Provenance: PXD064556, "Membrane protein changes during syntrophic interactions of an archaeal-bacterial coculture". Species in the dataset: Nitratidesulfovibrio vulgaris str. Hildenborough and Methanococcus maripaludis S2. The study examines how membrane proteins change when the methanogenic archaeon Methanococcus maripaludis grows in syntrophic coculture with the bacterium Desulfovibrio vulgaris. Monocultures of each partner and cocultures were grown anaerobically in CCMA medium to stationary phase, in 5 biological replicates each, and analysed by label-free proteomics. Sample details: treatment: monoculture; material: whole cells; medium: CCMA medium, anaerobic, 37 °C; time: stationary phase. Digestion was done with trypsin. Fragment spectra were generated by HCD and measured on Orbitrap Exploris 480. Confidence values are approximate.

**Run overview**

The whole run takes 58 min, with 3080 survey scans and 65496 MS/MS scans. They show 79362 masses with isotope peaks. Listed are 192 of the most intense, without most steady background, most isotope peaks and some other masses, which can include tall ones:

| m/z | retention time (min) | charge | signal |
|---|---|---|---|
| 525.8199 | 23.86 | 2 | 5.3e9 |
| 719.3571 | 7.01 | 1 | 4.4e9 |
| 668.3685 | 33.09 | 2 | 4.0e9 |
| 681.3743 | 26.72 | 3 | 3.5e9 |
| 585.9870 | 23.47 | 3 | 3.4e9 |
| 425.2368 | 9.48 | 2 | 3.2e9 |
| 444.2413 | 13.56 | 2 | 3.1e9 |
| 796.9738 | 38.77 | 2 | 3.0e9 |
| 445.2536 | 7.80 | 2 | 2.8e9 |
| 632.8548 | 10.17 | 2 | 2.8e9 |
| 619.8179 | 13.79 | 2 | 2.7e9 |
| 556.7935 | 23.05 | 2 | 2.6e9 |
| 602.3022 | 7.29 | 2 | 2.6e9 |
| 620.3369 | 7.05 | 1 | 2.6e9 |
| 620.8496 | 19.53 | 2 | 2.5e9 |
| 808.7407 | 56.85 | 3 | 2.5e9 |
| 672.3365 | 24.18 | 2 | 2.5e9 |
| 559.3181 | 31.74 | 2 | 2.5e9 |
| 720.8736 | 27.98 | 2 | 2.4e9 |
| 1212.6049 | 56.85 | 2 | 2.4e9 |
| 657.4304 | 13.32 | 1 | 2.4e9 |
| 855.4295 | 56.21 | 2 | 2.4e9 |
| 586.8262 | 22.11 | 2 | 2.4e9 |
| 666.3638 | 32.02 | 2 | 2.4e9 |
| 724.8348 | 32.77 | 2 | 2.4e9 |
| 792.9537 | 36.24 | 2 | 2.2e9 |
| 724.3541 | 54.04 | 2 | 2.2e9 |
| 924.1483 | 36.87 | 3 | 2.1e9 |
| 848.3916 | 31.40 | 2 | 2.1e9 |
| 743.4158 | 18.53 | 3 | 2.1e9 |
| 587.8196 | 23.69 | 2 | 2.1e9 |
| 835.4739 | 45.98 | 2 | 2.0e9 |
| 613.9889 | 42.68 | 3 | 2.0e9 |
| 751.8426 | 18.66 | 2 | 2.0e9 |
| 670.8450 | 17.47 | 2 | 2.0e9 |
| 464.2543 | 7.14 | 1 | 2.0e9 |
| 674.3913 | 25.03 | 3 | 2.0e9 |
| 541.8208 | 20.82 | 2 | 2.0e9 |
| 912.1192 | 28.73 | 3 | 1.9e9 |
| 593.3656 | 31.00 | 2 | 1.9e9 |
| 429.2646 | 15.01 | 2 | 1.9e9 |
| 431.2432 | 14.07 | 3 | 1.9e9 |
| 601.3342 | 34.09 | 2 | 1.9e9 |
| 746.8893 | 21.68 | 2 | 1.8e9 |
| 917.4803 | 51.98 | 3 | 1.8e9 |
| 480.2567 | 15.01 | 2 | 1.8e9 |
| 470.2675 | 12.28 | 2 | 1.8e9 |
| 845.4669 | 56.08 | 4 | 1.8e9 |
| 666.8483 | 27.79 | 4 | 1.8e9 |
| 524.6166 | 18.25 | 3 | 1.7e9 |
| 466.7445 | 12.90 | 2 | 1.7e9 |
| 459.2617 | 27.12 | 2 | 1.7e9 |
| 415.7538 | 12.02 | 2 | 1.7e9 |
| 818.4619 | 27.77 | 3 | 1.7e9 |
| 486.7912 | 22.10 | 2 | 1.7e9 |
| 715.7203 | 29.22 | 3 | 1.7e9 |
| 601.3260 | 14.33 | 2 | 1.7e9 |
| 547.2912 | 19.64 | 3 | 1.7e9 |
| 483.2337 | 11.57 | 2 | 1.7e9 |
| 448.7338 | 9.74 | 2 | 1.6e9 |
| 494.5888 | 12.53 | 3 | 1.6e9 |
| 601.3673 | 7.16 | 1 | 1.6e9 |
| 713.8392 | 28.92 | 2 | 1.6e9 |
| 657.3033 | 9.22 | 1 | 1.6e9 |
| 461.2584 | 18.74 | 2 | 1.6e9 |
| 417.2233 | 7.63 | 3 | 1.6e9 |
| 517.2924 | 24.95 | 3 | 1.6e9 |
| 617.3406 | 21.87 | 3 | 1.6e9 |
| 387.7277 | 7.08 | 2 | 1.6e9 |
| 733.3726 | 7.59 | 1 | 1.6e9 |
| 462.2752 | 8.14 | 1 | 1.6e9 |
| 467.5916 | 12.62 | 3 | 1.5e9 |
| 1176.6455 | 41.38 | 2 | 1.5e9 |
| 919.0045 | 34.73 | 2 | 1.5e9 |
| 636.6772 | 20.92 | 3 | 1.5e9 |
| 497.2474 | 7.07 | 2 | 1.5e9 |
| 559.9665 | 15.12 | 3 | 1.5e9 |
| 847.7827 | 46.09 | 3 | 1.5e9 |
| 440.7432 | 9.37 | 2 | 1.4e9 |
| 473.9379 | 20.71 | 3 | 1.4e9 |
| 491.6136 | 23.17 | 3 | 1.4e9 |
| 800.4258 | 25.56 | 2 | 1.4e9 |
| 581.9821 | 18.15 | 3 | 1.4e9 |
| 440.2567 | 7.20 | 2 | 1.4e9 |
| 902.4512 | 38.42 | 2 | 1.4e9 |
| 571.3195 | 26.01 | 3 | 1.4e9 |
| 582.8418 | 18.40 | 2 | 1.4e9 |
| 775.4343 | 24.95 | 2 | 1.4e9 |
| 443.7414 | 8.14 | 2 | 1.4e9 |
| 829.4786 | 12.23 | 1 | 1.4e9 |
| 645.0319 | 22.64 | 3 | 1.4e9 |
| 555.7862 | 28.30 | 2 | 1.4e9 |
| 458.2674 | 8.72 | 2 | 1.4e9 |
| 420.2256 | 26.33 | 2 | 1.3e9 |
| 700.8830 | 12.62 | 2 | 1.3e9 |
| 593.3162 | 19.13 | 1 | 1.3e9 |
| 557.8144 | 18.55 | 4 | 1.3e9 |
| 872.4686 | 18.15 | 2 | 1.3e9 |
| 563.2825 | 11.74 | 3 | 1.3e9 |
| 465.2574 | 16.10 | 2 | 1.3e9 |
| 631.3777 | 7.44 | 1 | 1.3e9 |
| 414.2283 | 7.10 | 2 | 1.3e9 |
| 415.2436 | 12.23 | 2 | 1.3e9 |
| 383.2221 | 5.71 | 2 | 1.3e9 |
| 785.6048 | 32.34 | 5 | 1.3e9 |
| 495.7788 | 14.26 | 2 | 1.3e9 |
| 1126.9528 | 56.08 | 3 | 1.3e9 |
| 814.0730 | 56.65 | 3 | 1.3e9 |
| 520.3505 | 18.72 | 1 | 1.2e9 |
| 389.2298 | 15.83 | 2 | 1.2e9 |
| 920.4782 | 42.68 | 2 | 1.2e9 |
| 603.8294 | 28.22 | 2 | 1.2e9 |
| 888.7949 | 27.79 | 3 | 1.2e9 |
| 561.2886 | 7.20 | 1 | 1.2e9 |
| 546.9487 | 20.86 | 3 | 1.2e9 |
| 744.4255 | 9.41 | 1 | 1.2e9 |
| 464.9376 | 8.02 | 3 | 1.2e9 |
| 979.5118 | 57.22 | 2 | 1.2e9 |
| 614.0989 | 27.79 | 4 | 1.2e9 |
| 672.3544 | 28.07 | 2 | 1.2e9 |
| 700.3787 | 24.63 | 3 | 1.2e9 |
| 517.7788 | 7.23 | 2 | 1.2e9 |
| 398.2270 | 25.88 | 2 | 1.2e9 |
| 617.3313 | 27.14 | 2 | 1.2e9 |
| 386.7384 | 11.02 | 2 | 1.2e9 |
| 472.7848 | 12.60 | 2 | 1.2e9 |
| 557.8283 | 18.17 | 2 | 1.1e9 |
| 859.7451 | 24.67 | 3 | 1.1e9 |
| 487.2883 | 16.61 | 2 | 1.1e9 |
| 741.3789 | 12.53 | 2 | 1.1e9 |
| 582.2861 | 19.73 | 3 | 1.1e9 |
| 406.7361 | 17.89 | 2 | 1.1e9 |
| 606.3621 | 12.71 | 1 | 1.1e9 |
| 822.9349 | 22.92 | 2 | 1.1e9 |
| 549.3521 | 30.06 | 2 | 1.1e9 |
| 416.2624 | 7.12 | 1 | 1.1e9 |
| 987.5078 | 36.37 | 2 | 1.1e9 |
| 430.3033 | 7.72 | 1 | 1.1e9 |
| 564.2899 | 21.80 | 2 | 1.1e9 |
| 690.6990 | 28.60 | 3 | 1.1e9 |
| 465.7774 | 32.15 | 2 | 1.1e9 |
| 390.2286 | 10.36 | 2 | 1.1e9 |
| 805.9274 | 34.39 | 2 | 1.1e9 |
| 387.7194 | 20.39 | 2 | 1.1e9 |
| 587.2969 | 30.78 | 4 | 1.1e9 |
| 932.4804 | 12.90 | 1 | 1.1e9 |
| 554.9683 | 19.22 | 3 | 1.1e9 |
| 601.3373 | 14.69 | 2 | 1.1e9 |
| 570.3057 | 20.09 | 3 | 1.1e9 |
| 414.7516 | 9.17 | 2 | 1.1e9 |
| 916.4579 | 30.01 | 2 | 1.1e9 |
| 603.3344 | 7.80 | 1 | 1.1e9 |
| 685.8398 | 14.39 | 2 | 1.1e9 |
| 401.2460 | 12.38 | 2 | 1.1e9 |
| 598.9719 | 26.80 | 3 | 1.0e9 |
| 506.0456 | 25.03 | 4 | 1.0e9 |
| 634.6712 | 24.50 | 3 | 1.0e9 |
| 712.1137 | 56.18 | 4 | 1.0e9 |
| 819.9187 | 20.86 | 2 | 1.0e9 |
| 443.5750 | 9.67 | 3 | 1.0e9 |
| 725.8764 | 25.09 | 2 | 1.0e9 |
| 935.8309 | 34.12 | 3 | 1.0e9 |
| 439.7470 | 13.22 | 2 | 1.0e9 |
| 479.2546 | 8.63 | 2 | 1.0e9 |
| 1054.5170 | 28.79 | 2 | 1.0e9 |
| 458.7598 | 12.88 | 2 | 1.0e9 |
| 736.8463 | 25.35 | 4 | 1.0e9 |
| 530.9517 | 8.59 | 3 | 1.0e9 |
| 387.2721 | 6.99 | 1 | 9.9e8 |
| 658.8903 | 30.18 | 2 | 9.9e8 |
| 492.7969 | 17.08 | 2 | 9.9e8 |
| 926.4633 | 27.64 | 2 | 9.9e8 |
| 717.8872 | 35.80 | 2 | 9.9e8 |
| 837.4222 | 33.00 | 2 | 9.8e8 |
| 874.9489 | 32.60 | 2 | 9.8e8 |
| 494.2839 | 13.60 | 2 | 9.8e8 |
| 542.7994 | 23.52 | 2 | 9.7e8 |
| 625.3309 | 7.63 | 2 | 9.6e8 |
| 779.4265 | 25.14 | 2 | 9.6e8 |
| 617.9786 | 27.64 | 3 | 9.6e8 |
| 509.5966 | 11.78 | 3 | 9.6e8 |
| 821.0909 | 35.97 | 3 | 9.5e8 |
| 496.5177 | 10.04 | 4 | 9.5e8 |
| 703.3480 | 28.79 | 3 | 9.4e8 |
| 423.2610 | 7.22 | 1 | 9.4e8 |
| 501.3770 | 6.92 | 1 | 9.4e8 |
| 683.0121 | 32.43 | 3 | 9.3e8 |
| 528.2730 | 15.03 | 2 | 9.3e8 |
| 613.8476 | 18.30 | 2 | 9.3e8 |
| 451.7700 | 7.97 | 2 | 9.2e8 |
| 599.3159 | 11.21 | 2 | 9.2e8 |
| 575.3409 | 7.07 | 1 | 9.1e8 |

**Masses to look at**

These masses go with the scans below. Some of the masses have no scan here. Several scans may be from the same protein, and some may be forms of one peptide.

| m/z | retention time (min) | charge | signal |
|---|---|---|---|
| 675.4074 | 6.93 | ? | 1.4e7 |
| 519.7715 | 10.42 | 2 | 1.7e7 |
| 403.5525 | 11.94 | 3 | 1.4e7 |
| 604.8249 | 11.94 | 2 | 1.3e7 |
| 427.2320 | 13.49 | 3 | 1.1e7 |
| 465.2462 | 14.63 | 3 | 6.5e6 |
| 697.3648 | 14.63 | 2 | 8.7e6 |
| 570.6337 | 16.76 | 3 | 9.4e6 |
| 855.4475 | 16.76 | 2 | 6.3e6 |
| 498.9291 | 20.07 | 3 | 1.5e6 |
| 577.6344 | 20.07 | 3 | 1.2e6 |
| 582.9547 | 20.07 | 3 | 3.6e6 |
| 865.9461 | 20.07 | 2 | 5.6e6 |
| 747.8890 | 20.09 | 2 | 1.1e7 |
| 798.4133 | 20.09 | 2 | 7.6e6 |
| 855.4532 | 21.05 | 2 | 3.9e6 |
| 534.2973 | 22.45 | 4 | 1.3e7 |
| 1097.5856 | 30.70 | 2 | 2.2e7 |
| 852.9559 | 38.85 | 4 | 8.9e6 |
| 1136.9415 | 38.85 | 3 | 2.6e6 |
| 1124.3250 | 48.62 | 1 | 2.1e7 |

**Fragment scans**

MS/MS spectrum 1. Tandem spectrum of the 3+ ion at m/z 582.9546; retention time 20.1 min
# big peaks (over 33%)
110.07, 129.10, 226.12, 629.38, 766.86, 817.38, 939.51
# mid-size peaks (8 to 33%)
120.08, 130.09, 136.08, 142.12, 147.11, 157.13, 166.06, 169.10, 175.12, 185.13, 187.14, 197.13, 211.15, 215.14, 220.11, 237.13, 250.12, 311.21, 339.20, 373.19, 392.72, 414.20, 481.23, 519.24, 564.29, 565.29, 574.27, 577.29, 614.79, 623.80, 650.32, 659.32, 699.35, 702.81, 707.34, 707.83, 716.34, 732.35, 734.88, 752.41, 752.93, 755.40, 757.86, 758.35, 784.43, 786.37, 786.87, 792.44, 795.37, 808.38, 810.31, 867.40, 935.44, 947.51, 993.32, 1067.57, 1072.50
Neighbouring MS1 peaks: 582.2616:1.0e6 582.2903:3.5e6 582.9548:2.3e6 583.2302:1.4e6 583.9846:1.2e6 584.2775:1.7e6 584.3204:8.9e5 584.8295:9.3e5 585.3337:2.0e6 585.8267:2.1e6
Interpreted peaks: y1 (147.11) | y12²⁺ (574.27) | y13²⁺ (623.80) | y14²⁺ (659.32) | y15²⁺ (716.34) | y16²⁺ (766.86) | y17²⁺ (817.38) | b2 (215.14) | y1-H2O (129.10) | y1-NH3 (130.09) | y8-NH3 (792.44) | y13-H2O²⁺ (614.79) | y15-H2O²⁺ (707.34) | y15-NH3²⁺ (707.83) | y16-H2O²⁺ (757.86) | y16-NH3²⁺ (758.35) | y17-H2O²⁺ (808.38) | b2-H2O (197.13) | a2 (187.14) | imm H (110.07)
First choice: ITTNAVADGGANAVLGHK, carrying a calcium ion in place of two protons (+37.947 Da) at an undetermined site (weak)

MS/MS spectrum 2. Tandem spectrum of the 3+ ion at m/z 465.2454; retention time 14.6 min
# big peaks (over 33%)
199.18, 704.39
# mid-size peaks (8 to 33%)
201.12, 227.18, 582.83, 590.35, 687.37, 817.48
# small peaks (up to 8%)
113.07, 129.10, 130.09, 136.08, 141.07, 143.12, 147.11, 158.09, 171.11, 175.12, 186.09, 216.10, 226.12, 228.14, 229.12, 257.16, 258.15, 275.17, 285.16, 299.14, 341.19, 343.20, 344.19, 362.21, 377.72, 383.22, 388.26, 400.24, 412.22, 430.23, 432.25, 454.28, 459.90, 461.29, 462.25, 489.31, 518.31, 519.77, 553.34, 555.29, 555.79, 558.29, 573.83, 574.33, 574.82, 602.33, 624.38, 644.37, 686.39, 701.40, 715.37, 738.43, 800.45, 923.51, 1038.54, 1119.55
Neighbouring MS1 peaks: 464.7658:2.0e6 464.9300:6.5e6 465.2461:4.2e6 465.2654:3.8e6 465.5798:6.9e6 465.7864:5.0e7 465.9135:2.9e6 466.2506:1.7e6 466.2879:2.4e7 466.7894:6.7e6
Interpreted peaks: y1 (147.11) | y3 (341.19) | y4 (454.28) | y5 (553.34) | y6 (624.38) | y7 (738.43) | y10 (923.51) | y10²⁺ (462.25) | y11 (1038.54) | y11²⁺ (519.77) | y12²⁺ (555.29) | b2 (186.09) | b3 (285.16) | y1-H2O (129.10) | y1-NH3 (130.09) | a2 (158.09) | a3 (257.16)
First choice: NAVADGGANAVLGHK (strong)

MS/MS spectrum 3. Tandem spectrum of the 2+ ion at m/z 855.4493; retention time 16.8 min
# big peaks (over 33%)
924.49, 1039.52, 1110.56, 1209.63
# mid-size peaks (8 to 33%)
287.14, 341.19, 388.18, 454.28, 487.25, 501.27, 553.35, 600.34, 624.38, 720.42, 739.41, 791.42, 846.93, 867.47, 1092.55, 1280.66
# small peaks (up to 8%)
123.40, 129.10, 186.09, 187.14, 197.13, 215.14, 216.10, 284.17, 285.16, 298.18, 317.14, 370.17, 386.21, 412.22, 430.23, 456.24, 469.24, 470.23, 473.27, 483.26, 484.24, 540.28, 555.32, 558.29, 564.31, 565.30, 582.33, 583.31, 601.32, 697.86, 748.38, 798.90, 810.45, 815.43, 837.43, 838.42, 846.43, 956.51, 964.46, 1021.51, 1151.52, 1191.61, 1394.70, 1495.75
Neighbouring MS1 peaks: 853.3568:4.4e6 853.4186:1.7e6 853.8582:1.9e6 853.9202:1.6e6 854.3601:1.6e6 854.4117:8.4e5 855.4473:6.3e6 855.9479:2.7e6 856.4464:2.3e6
Relative to scan 2, this peptide measures about 316.17 Da heavier. The peaks in common include scan 2's y3, y4, y5 and y6.
Interpreted peaks: y2 (284.17) | y3 (341.19) | y4 (454.28) | y5 (553.35) | y6 (624.38) | y7 (739.41) | y8 (810.45) | y9 (867.47) | y10 (924.49) | y11 (1039.52) | y12 (1110.56) | y13 (1209.63) | y14 (1280.66) | y15 (1394.70) | y15²⁺ (697.86) | y16 (1495.75) | y16²⁺ (748.38) | y17²⁺ (798.90) | b2 (215.14) | b4 (430.23) | b5 (501.27) | b6 (600.34) | y1-H2O (129.10) | y11-H2O (1021.51) | y12-H2O (1092.55) | y13-H2O (1191.61) | b2-H2O (197.13) | b3-H2O (298.18) | b4-H2O (412.22) | b5-H2O (483.26) | b5-NH3 (484.24) | b6-H2O (582.33) | b6-NH3 (583.31) | a2 (187.14) | a5 (473.27) | precursor-H2O²⁺ (846.43) | precursor-NH3²⁺ (846.93) | internal NA (186.09) | internal TN (216.10) | internal NAV (285.16) | internal TNA (287.14) | internal TTN (317.14) | internal TNAV (386.21) | internal TTNA (388.18)
First choice: ITTNAVADGGAN(+0.98)AVLGHK (very strong)

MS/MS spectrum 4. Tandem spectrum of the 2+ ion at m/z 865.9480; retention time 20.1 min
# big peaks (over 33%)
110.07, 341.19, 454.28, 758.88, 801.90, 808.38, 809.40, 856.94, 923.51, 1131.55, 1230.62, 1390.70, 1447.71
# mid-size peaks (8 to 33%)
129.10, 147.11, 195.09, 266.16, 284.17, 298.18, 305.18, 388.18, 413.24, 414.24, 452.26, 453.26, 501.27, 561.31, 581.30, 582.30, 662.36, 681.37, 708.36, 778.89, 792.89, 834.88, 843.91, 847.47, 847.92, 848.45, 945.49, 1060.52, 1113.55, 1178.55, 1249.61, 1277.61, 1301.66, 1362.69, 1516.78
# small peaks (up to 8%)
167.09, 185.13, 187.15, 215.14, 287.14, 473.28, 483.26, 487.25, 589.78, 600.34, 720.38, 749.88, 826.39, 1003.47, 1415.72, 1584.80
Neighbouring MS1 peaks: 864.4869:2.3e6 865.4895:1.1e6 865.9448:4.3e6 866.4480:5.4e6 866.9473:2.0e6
Compared with scan 3, the neutral mass is about 21.00 Da heavier. The peaks in common include that scan's b2, b5, b6, y2, y3 and y4. Moved by the same mass: scan 3's y11 to 1060.52, y12 to 1131.55, y13 to 1230.62, y14 to 1301.66, y15 to 1415.72.
Interpreted peaks: y1 (147.11) | y2 (284.17) | y3 (341.19) | y4 (454.28) | y10 (923.51) | y11 (1060.52) | y12 (1131.55) | y13 (1230.62) | y14 (1301.66) | y15 (1415.72) | y15²⁺ (708.36) | y16²⁺ (758.88) | y17²⁺ (809.40) | b2 (215.14) | b5 (501.27) | b6 (600.34) | b8 (808.38) | b13 (1178.55) | b14 (1277.61) | b15 (1390.70) | b16 (1447.71) | b17²⁺ (792.89) | y1-H2O (129.10) | y2-H2O (266.16) | y12-H2O (1113.55) | y16-H2O²⁺ (749.88) | b3-H2O (298.18) | b5-H2O (483.26) | a2 (187.15) | a14 (1249.61) | a15 (1362.69) | precursor-H2O²⁺ (856.94) | internal GH-CO (167.09) | internal GH (195.09) | internal TNA (287.14) | internal TTNA (388.18) | imm H (110.07)
First choice: ITTNAVADGGANAVLGHK with a sodium ion in place of a proton (+21.982 Da); the site is not settled (strong)

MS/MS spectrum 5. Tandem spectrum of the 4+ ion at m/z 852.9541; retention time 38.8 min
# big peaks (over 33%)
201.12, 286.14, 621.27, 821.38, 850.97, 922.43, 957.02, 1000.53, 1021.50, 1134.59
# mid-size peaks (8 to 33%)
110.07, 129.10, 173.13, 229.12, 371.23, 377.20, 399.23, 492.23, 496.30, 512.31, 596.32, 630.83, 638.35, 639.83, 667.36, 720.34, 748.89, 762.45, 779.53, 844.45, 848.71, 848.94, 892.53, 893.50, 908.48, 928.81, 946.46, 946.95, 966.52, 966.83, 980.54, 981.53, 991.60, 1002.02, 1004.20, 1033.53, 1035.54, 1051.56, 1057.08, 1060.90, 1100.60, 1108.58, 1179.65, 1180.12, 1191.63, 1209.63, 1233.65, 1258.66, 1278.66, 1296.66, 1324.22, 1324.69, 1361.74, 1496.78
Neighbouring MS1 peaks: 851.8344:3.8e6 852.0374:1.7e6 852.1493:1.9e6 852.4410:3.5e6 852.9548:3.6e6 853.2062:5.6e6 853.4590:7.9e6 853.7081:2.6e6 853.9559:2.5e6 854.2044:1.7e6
Interpreted peaks: y3 (377.20) | y4 (492.23) | y5 (621.27) | y6 (720.34) | y7 (821.38) | y8 (922.43) | y9 (1021.50) | y10 (1134.59) | y11 (1233.65) | y12 (1361.74) | y15²⁺ (850.97) | y16²⁺ (908.48) | y17²⁺ (957.02) | y17³⁺ (638.35) | y18²⁺ (1000.53) | y18³⁺ (667.36) | y19²⁺ (1057.08) | y20²⁺ (1100.60) | y24²⁺ (1258.66) | y26³⁺ (928.81) | y28³⁺ (1004.20) | y30³⁺ (1060.90) | b2 (229.12) | b3 (286.14) | b4 (399.23) | b5 (512.31) | b7 (762.45) | b8 (893.50) | b9 (980.54) | b10 (1051.56) | b11 (1108.58) | b12 (1209.63) | b13 (1296.66) | b15 (1496.78) | b15²⁺ (748.89) | b12-H2O (1191.63) | b12-H2O²⁺ (596.32) | b13-H2O (1278.66) | b13-H2O²⁺ (639.83) | a2 (201.12) | a4 (371.23) | precursor-NH3⁴⁺ (848.71) | imm H (110.07)
First choice: DIGLIIHMSAGTSISPDPNKKVIVTTVEDAMR (weak); DIGLIIHMSAGTSLSPDPNKKVIVTTVEDAMR (weak)
Mass alone cannot separate the I and L versions.

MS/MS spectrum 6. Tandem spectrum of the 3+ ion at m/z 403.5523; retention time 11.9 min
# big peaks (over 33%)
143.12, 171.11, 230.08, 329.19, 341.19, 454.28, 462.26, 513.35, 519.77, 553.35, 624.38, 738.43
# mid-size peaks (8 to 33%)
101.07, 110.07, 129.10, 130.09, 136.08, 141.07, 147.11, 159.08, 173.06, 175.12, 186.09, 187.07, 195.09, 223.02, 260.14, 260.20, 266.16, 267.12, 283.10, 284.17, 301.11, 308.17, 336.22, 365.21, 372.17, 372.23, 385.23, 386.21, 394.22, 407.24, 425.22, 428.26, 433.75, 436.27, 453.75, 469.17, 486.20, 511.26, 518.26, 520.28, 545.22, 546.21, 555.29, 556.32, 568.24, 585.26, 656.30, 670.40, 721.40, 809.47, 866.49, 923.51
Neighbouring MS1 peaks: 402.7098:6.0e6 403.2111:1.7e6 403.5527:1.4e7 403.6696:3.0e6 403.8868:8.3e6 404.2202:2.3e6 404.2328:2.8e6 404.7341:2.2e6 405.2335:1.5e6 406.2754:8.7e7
Against scan 2, the neutral mass is about 185.08 Da lighter. The peaks in common include scan 2's y4, y5, y6, y7, y10, y10²⁺, y11²⁺ and y12²⁺.
Interpreted peaks: y1 (147.11) | y2 (284.17) | y3 (341.19) | y4 (454.28) | y5 (553.35) | y6 (624.38) | y7 (738.43) | y8 (809.47) | y9 (866.49) | y9²⁺ (433.75) | y10 (923.51) | y10²⁺ (462.26) | y11²⁺ (519.77) | y12²⁺ (555.29) | b2 (171.11) | b7 (585.26) | b8 (656.30) | y1-H2O (129.10) | y1-NH3 (130.09) | y2-H2O (266.16) | y4-H2O (436.27) | y7-NH3 (721.40) | b7-NH3 (568.24) | a2 (143.12) | internal AD-CO (159.08) | internal DG (173.06) | internal AN (186.09) | internal AD (187.07) | internal GH (195.09) | internal DGG (230.08) | internal ADGG (301.11) | internal LGH (308.17) | internal VLGH (407.24) | imm H (110.07)
First choice: VADGGANAVLGHK (very strong)

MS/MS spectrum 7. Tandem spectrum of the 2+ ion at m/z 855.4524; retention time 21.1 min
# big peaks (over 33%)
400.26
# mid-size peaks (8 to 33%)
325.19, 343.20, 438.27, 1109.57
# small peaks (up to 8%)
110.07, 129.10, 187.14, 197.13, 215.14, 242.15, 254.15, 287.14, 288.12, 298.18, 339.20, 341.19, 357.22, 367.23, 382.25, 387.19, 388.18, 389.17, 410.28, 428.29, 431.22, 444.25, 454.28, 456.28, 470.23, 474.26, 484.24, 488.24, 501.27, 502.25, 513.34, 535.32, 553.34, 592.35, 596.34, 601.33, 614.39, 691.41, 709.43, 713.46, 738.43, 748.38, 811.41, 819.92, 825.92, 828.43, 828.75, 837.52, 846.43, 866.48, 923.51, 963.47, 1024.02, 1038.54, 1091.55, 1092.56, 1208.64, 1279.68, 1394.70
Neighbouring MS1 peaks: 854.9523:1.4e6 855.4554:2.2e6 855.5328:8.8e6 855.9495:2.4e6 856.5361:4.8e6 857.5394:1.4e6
Same precursor as scan 3, but 4 min later. A modification may sit on another residue here, which would move the fragments between the two sites. Shared peaks include scan 3's b2, y3, y4, y5, y15 and y16²⁺.
Interpreted peaks: y3 (341.19) | y4 (454.28) | y5 (553.34) | y7 (738.43) | y9 (866.48) | y10 (923.51) | y11 (1038.54) | y12 (1109.57) | y13 (1208.64) | y14 (1279.68) | y15 (1394.70) | y16²⁺ (748.38) | b2 (215.14) | b4 (431.22) | b5 (502.25) | b6 (601.33) | y1-H2O (129.10) | b2-H2O (197.13) | b3-H2O (298.18) | b5-H2O (484.24) | a2 (187.14) | a5 (474.26) | precursor-H2O²⁺ (846.43) | internal AVA (242.15) | internal TN(+0.98)A (288.12) | internal TN(+0.98)AV (387.19) | internal TTN(+0.98)A (389.17) | imm H (110.07)
First choice: ITTN(+0.98)AVADGGANAVLGHK (very strong)

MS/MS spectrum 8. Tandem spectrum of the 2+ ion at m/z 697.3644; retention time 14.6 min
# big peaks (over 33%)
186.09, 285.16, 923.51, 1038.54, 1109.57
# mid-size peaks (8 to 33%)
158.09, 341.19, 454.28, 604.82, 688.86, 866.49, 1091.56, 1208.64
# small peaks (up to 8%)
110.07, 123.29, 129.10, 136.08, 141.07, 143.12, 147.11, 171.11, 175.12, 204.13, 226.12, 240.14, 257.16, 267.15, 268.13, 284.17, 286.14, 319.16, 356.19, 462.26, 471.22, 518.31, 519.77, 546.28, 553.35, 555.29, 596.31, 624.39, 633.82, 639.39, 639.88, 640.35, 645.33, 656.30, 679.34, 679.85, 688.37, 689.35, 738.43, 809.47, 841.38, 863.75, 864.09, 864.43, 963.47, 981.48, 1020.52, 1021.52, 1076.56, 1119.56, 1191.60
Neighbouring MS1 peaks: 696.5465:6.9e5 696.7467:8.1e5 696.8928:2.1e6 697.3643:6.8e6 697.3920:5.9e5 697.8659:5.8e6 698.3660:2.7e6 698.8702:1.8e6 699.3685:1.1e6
The same neutral mass as scan 2, in a different charge state and at about the same time. Recurring here: scan 2's y5, y6, y7, y10, y10²⁺, y11, y11²⁺ and y12²⁺.
Interpreted peaks: y1 (147.11) | y2 (284.17) | y3 (341.19) | y4 (454.28) | y5 (553.35) | y6 (624.39) | y7 (738.43) | y8 (809.47) | y9 (866.49) | y10 (923.51) | y10²⁺ (462.26) | y11 (1038.54) | y11²⁺ (519.77) | y12 (1109.57) | y12²⁺ (555.29) | y13 (1208.64) | y13²⁺ (604.82) | b2 (186.09) | b3 (285.16) | b4 (356.19) | b5 (471.22) | b8 (656.30) | b10 (841.38) | y1-H2O (129.10) | y11-H2O (1020.52) | y12-H2O (1091.56) | y12-H2O²⁺ (546.28) | y13-NH3 (1191.60) | y13-NH3²⁺ (596.31) | b3-H2O (267.15) | b3-NH3 (268.13) | a2 (158.09) | a3 (257.16) | internal AV-CO (143.12) | internal AV (171.11) | imm H (110.07) | y11-H2O iso1 (1021.52)
First choice: NAVADGGANAVLGHK (very strong)

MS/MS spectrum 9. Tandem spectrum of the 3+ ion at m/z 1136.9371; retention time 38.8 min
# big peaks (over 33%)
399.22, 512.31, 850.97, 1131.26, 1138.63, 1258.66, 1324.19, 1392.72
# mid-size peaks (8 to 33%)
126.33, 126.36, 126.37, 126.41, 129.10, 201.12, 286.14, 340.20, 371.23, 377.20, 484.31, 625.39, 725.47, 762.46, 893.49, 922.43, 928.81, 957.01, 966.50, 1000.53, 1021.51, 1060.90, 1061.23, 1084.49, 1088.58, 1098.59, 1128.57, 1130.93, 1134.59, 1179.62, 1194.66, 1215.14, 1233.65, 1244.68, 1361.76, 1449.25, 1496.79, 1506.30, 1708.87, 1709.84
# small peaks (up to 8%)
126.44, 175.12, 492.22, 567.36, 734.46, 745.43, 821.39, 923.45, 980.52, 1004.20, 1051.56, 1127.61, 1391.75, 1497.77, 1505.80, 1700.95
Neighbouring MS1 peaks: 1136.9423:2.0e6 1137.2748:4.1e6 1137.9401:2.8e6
Interpreted peaks: y1 (175.12) | y3 (377.20) | y4 (492.22) | y7 (821.39) | y8 (922.43) | y9 (1021.51) | y10 (1134.59) | y11 (1233.65) | y12 (1361.76) | y13²⁺ (745.43) | y15 (1700.95) | y15²⁺ (850.97) | y17²⁺ (957.01) | y18²⁺ (1000.53) | y22²⁺ (1179.62) | y23²⁺ (1215.14) | y24²⁺ (1258.66) | y25²⁺ (1324.19) | y26²⁺ (1392.72) | y27²⁺ (1449.25) | y28²⁺ (1505.80) | y30³⁺ (1060.90) | y31³⁺ (1098.59) | b3 (286.14) | b4 (399.22) | b5 (512.31) | b6 (625.39) | b7 (762.46) | b8 (893.49) | b9 (980.52) | b10 (1051.56) | b15 (1496.79) | b17 (1708.87) | b21²⁺ (1088.58) | b23²⁺ (1194.66) | b14-H2O (1391.75) | a2 (201.12) | a4 (371.23) | a5 (484.31) | a7 (734.46) | precursor-H2O³⁺ (1130.93) | precursor-NH3³⁺ (1131.26) | internal PNK (340.20) | internal PNKKV (567.36) | y30³⁺ iso1 (1061.23) | y28²⁺ iso1 (1506.30)
First choice: DIGLIIHMSAGTSISPDPNKKVIVTTVEDAMR (weak); DIGLIIHMSAGTSLSPDPNKKVIVTTVEDAMR (weak)
Mass alone cannot separate the I and L versions.

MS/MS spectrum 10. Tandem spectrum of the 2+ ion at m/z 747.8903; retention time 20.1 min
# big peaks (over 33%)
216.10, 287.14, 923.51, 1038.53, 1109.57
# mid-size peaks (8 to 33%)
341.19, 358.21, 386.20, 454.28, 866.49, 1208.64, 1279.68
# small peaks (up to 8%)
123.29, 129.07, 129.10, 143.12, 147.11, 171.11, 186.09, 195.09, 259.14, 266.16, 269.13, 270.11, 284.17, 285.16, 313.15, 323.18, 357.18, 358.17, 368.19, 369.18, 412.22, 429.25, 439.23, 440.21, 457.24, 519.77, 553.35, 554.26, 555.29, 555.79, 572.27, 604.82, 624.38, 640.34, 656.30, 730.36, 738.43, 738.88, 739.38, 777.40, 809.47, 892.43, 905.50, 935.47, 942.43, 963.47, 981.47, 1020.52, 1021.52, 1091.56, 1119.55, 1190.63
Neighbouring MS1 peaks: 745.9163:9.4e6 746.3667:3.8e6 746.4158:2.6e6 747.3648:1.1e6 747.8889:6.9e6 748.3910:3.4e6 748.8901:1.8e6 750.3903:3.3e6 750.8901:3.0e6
Relative to scan 2, this peptide measures about 101.05 Da heavier. Recurring here: scan 2's y4, y5, y6, y7, y10, y11, y11²⁺ and y12²⁺. Moved by the same mass: that scan's b2 to 287.14 (b3 here), b3 to 386.20 (b4 here).
Interpreted peaks: y1 (147.11) | y2 (284.17) | y4 (454.28) | y5 (553.35) | y6 (624.38) | y7 (738.43) | y8 (809.47) | y9 (866.49) | y10 (923.51) | y11 (1038.53) | y11²⁺ (519.77) | y12 (1109.57) | y12²⁺ (555.29) | y13 (1208.64) | y13²⁺ (604.82) | y14 (1279.68) | y14²⁺ (640.34) | b2 (216.10) | b3 (287.14) | b4 (386.20) | b5 (457.24) | b6 (572.27) | b11 (942.43) | y1-H2O (129.10) | y2-H2O (266.16) | y11-H2O (1020.52) | y11-NH3 (1021.52) | y12-H2O (1091.56) | y13-H2O (1190.63) | b3-H2O (269.13) | b3-NH3 (270.11) | b4-H2O (368.19) | b4-NH3 (369.18) | b5-H2O (439.23) | b5-NH3 (440.21) | b6-H2O (554.26) | a3 (259.14) | a4 (358.21) | a5 (429.25) | precursor-H2O²⁺ (738.88) | precursor-NH3²⁺ (739.38) | internal GA (129.07) | internal AV-CO (143.12) | internal AV (171.11) | internal NA (186.09) | internal GH (195.09) | internal NAV (285.16) | internal AVAD (357.18)
First choice: TNAVADGGANAVLGHK (very strong)

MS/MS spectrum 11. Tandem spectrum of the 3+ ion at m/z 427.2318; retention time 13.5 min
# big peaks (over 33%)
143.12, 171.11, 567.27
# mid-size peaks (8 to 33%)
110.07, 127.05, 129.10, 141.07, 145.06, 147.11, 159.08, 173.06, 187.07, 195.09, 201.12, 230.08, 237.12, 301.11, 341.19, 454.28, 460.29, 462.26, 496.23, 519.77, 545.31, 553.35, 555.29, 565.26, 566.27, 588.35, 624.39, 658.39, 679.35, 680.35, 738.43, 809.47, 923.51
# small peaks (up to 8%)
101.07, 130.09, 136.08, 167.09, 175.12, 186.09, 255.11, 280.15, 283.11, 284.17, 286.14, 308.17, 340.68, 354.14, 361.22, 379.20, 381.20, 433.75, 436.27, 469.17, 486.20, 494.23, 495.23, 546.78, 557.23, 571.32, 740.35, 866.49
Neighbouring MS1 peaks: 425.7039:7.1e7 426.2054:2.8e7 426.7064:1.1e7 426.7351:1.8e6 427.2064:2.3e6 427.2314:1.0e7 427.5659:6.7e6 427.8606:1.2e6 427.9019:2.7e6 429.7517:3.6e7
Relative to scan 6, this peptide measures about 71.04 Da heavier. The peaks in common include scan 6's y7, y8, y9, y9²⁺, y10, y10²⁺, y11²⁺ and y12²⁺.
Interpreted peaks: y1 (147.11) | y2 (284.17) | y3 (341.19) | y4 (454.28) | y5 (553.35) | y6 (624.39) | y7 (738.43) | y8 (809.47) | y9 (866.49) | y9²⁺ (433.75) | y10 (923.51) | y10²⁺ (462.26) | y11²⁺ (519.77) | y12²⁺ (555.29) | b2 (171.11) | y1-H2O (129.10) | y1-NH3 (130.09) | y4-H2O (436.27) | y12-NH3²⁺ (546.78) | a2 (143.12) | internal DG-CO (145.06) | internal AD-CO (159.08) | internal GH-CO (167.09) | internal DG (173.06) | internal AN (186.09) | internal AD (187.07) | internal GH (195.09) | internal DGG (230.08) | internal VAD (286.14) | internal ADGG (301.11) | internal LGH (308.17) | imm H (110.07)
First choice: AVADGGANAVLGHK (very strong)

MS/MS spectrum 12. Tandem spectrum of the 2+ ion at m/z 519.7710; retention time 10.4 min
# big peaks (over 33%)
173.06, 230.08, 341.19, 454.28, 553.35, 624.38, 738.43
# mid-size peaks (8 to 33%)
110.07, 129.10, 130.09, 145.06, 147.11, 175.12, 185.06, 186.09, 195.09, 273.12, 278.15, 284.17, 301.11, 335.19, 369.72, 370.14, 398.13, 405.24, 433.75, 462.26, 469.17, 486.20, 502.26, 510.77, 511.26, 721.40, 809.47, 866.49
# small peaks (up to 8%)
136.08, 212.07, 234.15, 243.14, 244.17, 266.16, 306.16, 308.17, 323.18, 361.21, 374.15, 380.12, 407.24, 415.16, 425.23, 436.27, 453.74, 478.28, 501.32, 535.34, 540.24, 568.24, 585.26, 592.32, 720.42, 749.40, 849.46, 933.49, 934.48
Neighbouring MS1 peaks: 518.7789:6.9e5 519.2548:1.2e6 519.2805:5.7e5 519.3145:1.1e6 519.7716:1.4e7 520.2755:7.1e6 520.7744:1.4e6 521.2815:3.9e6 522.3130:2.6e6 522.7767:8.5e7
Against scan 6, the neutral mass is about 170.11 Da lighter. The peaks in common include that scan's y4, y5, y6, y7, y8, y9, y9²⁺ and y10²⁺. Shifted by that mass: scan 6's b7 to 415.16 (b5 here), b8 to 486.20 (b6 here).
Interpreted peaks: y1 (147.11) | y2 (284.17) | y3 (341.19) | y4 (454.28) | y5 (553.35) | y6 (624.38) | y7 (738.43) | y7²⁺ (369.72) | y8 (809.47) | y8²⁺ (405.24) | y9 (866.49) | y9²⁺ (433.75) | y10²⁺ (462.26) | b2 (173.06) | b3 (230.08) | b4 (301.11) | b5 (415.16) | b6 (486.20) | b7 (585.26) | y1-H2O (129.10) | y1-NH3 (130.09) | y2-H2O (266.16) | y3-H2O (323.18) | y4-H2O (436.27) | y7-NH3 (721.40) | y7-NH3²⁺ (361.21) | y9-NH3 (849.46) | y10-NH3²⁺ (453.74) | b3-H2O (212.07) | b5-NH3 (398.13) | b6-NH3 (469.17) | b7-NH3 (568.24) | a2 (145.06) | a4 (273.12) | precursor-H2O²⁺ (510.77) | precursor-NH3²⁺ (511.26) | internal AN (186.09) | internal GH (195.09) | internal LGH (308.17) | internal VLGH (407.24) | imm H (110.07)
First choice: DGGANAVLGHK (very strong)

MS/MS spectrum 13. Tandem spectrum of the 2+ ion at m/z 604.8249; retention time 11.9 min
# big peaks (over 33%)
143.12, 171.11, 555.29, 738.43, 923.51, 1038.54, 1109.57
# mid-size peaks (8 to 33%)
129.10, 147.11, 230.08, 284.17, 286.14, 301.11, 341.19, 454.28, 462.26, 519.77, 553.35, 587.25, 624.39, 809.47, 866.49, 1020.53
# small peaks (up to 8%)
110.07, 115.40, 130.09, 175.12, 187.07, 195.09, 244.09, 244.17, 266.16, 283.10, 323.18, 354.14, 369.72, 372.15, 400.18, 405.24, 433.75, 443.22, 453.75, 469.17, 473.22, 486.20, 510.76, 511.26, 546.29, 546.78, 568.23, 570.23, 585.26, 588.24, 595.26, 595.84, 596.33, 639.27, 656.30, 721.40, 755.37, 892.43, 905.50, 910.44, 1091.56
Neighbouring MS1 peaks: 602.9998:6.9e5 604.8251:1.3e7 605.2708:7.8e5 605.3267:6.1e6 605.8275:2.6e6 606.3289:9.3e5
The same neutral mass as scan 6, in a different charge state and at about the same time. Recurring here: that scan's y7, y8, y9, y9²⁺, y10, y10²⁺, y11²⁺ and y12²⁺.
Interpreted peaks: y1 (147.11) | y2 (284.17) | y3 (341.19) | y4 (454.28) | y5 (553.35) | y6 (624.39) | y7 (738.43) | y7²⁺ (369.72) | y8 (809.47) | y8²⁺ (405.24) | y9 (866.49) | y9²⁺ (433.75) | y10 (923.51) | y10²⁺ (462.26) | y11 (1038.54) | y11²⁺ (519.77) | y12 (1109.57) | y12²⁺ (555.29) | b2 (171.11) | b3 (286.14) | b5 (400.18) | b7 (585.26) | b8 (656.30) | b9 (755.37) | y1-H2O (129.10) | y1-NH3 (130.09) | y2-H2O (266.16) | y3-H2O (323.18) | y7-NH3 (721.40) | y10-NH3²⁺ (453.75) | y11-H2O (1020.53) | y11-H2O²⁺ (510.76) | y11-NH3²⁺ (511.26) | y12-H2O (1091.56) | y12-H2O²⁺ (546.29) | y12-NH3²⁺ (546.78) | b8-NH3 (639.27) | a2 (143.12) | internal AD (187.07) | internal GH (195.09) | internal DGG (230.08) | internal ADG (244.09) | internal ADGG (301.11) | imm H (110.07)
First choice: VADGGANAVLGHK (very strong)

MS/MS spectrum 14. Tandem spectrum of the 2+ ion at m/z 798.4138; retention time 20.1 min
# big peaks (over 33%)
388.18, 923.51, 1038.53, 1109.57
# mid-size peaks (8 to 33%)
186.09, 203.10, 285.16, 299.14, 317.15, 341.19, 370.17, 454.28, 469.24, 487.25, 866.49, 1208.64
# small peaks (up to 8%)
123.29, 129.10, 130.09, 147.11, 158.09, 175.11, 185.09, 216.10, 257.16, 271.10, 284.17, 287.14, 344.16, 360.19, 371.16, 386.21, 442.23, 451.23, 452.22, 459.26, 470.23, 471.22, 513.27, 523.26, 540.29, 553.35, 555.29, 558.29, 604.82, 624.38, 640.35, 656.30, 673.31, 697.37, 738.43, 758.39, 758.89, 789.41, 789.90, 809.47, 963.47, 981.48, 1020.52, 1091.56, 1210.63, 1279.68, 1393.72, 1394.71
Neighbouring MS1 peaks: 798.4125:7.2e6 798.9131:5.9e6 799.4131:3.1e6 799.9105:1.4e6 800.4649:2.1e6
Relative to scan 10, this peptide measures about 101.05 Da heavier. The two peak together, so the shorter may have broken off the longer in the ion source. Shared peaks include scan 10's y9, y10, y11, y12, y12²⁺, y13, y13²⁺ and y14. Shifted by that mass: scan 10's b2 to 317.15 (b3 here), b3 to 388.18 (b4 here), b4 to 487.25 (b5 here), b5 to 558.29 (b6 here), b6 to 673.31 (b7 here).
Interpreted peaks: y1 (147.11) | y2 (284.17) | y3 (341.19) | y4 (454.28) | y5 (553.35) | y6 (624.38) | y7 (738.43) | y9 (866.49) | y10 (923.51) | y11 (1038.53) | y12 (1109.57) | y12²⁺ (555.29) | y13 (1208.64) | y13²⁺ (604.82) | y14 (1279.68) | y15 (1393.72) | y15²⁺ (697.37) | b2 (203.10) | b3 (317.15) | b4 (388.18) | b5 (487.25) | b6 (558.29) | b7 (673.31) | y1-H2O (129.10) | y1-NH3 (130.09) | y11-H2O (1020.52) | y12-H2O (1091.56) | b2-H2O (185.09) | b3-H2O (299.14) | b4-H2O (370.17) | b4-NH3 (371.16) | b5-H2O (469.24) | b5-NH3 (470.23) | a2 (175.11) | a4 (360.19) | precursor-H2O²⁺ (789.41) | precursor-NH3²⁺ (789.90) | internal NA-CO (158.09) | internal NA (186.09) | internal TN (216.10) | internal NAV (285.16) | internal TNA (287.14) | internal TNAV (386.21)
First choice: TTNAVADGGANAVLGHK (very strong)

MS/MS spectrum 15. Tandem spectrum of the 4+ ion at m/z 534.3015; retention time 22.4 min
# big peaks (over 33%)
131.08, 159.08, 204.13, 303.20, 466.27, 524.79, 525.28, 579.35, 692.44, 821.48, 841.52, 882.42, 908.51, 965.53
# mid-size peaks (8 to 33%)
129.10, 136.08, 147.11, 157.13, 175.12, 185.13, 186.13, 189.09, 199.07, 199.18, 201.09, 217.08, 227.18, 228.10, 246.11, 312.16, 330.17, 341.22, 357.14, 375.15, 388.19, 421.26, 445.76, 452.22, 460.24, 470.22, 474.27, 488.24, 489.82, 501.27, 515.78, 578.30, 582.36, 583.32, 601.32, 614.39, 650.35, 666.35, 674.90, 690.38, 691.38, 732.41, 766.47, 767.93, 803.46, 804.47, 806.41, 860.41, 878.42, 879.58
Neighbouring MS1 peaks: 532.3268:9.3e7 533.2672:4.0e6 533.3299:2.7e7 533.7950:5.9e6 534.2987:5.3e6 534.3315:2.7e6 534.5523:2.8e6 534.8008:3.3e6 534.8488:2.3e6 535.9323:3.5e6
Interpreted peaks: y1 (175.12) | y7 (766.47) | y9²⁺ (489.82) | y11²⁺ (582.36) | y14²⁺ (674.90) | y15²⁺ (732.41) | y16²⁺ (767.93) | b5 (501.27) | b19³⁺ (583.32) | y6-NH3 (692.44)
First choice: ITTNAVADGGANAVLGHKGLVR (strong)
Probable second peptide in the scan: TGSELIYVGK/2 at m/z 533.80, with y1 (147.11) | b2 (159.08) | y2 (204.13) | b3 (246.11) | y3 (303.20) | b4 (375.15) | y4 (466.27) | b5 (488.24) | y5 (579.35) | b6 (601.32) | y7 (821.48) | y8 (908.51) | y9 (965.53)

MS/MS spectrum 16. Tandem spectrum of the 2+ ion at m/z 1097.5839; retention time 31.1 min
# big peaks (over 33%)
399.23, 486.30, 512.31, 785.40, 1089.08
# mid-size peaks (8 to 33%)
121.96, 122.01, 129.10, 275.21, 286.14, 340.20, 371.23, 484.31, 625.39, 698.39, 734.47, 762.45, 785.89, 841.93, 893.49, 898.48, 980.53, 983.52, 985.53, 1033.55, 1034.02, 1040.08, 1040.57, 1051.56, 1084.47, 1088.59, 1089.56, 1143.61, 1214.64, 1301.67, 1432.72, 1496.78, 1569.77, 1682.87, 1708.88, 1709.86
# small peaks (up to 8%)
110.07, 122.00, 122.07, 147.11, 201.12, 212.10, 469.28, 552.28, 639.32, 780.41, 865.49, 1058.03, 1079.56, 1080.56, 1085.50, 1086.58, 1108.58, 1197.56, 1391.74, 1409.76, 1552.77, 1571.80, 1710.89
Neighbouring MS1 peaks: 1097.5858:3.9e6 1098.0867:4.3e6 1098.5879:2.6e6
Interpreted peaks: y1 (147.11) | y2 (275.21) | y4 (486.30) | y6 (698.39) | y9 (985.53) | y10 (1086.58) | y11 (1143.61) | y12 (1214.64) | y13 (1301.67) | y14 (1432.72) | y15 (1569.77) | y16 (1682.87) | y16²⁺ (841.93) | y17²⁺ (898.48) | y19²⁺ (983.52) | y20²⁺ (1040.08) | b3 (286.14) | b4 (399.23) | b5 (512.31) | b6 (625.39) | b7 (762.45) | b8 (893.49) | b9 (980.53) | b10 (1051.56) | b11 (1108.58) | b14 (1409.76) | b15 (1496.78) | b17 (1708.88) | y1-H2O (129.10) | y4-NH3 (469.28) | y15-NH3 (1552.77) | b10-H2O (1033.55) | b14-H2O (1391.74) | a2 (201.12) | a4 (371.23) | a5 (484.31) | a8 (865.49) | precursor-H2O²⁺ (1088.59) | precursor-NH3²⁺ (1089.08) | internal PN (212.10) | internal PNK (340.20) | internal PDPNK (552.28) | imm H (110.07)
First choice: DIGLIIHMSAGTSISPDPNKK (weak); DIGLIIHMSAGTSLSPDPNKK (weak)
Mass alone cannot separate the I and L versions.

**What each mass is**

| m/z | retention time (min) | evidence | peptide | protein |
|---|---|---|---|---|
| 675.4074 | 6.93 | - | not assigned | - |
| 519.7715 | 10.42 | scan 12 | DGGANAVLGHK | aroA' |
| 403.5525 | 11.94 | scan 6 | VADGGANAVLGHK | aroA' |
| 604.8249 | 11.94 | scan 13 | VADGGANAVLGHK | aroA' |
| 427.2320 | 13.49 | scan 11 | AVADGGANAVLGHK | aroA' |
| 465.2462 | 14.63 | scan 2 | NAVADGGANAVLGHK | aroA' |
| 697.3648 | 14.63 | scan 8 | NAVADGGANAVLGHK | aroA' |
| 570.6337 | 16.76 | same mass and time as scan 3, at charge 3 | ITTNAVADGGAN(+0.98)AVLGHK | aroA' |
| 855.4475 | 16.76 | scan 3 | ITTNAVADGGAN(+0.98)AVLGHK | aroA' |
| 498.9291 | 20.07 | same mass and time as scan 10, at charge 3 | TNAVADGGANAVLGHK | aroA' |
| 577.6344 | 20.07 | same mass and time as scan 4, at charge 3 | ITTNAVADGGANAVLGHK with a sodium ion in place of a proton (+21.982 Da) (unlocalised) | aroA' |
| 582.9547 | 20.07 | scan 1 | ITTNAVADGGANAVLGHK plus a calcium ion in place of two protons (+37.947 Da), site not determined (only a guess) | aroA', if the peptide is right |
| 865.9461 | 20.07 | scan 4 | ITTNAVADGGANAVLGHK with a sodium ion in place of a proton (+21.982 Da); the site is not settled | aroA' |
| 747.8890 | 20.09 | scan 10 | TNAVADGGANAVLGHK | aroA' |
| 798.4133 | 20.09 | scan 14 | TTNAVADGGANAVLGHK | aroA' |
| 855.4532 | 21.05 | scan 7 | ITTN(+0.98)AVADGGANAVLGHK | aroA' |
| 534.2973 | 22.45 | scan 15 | ITTNAVADGGANAVLGHKGLVR | aroA' |
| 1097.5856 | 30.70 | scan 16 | DIGLIIHMSAGTSISPDPNKK (I or L uncertain) | aroA' |
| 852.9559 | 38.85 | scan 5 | DIGLIIHMSAGTSISPDPNKKVIVTTVEDAMR (I or L uncertain) | aroA' |
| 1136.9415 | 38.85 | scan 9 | DIGLIIHMSAGTSISPDPNKKVIVTTVEDAMR (I or L uncertain) | aroA' |
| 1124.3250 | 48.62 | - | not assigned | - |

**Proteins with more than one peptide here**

- Scans 2, 3, 4, 5, 6, 7, 8, 9, 10, 11, 12, 13, 14, 15 and 16: 10 peptides of 2-amino-3,7-dideoxy-D-threo-hept-6-ulosonate synthase (aroA', Q6LZE3). These scans cover residues 49-70 and 79-110 of its 272 residues. Scan 1 may belong here too.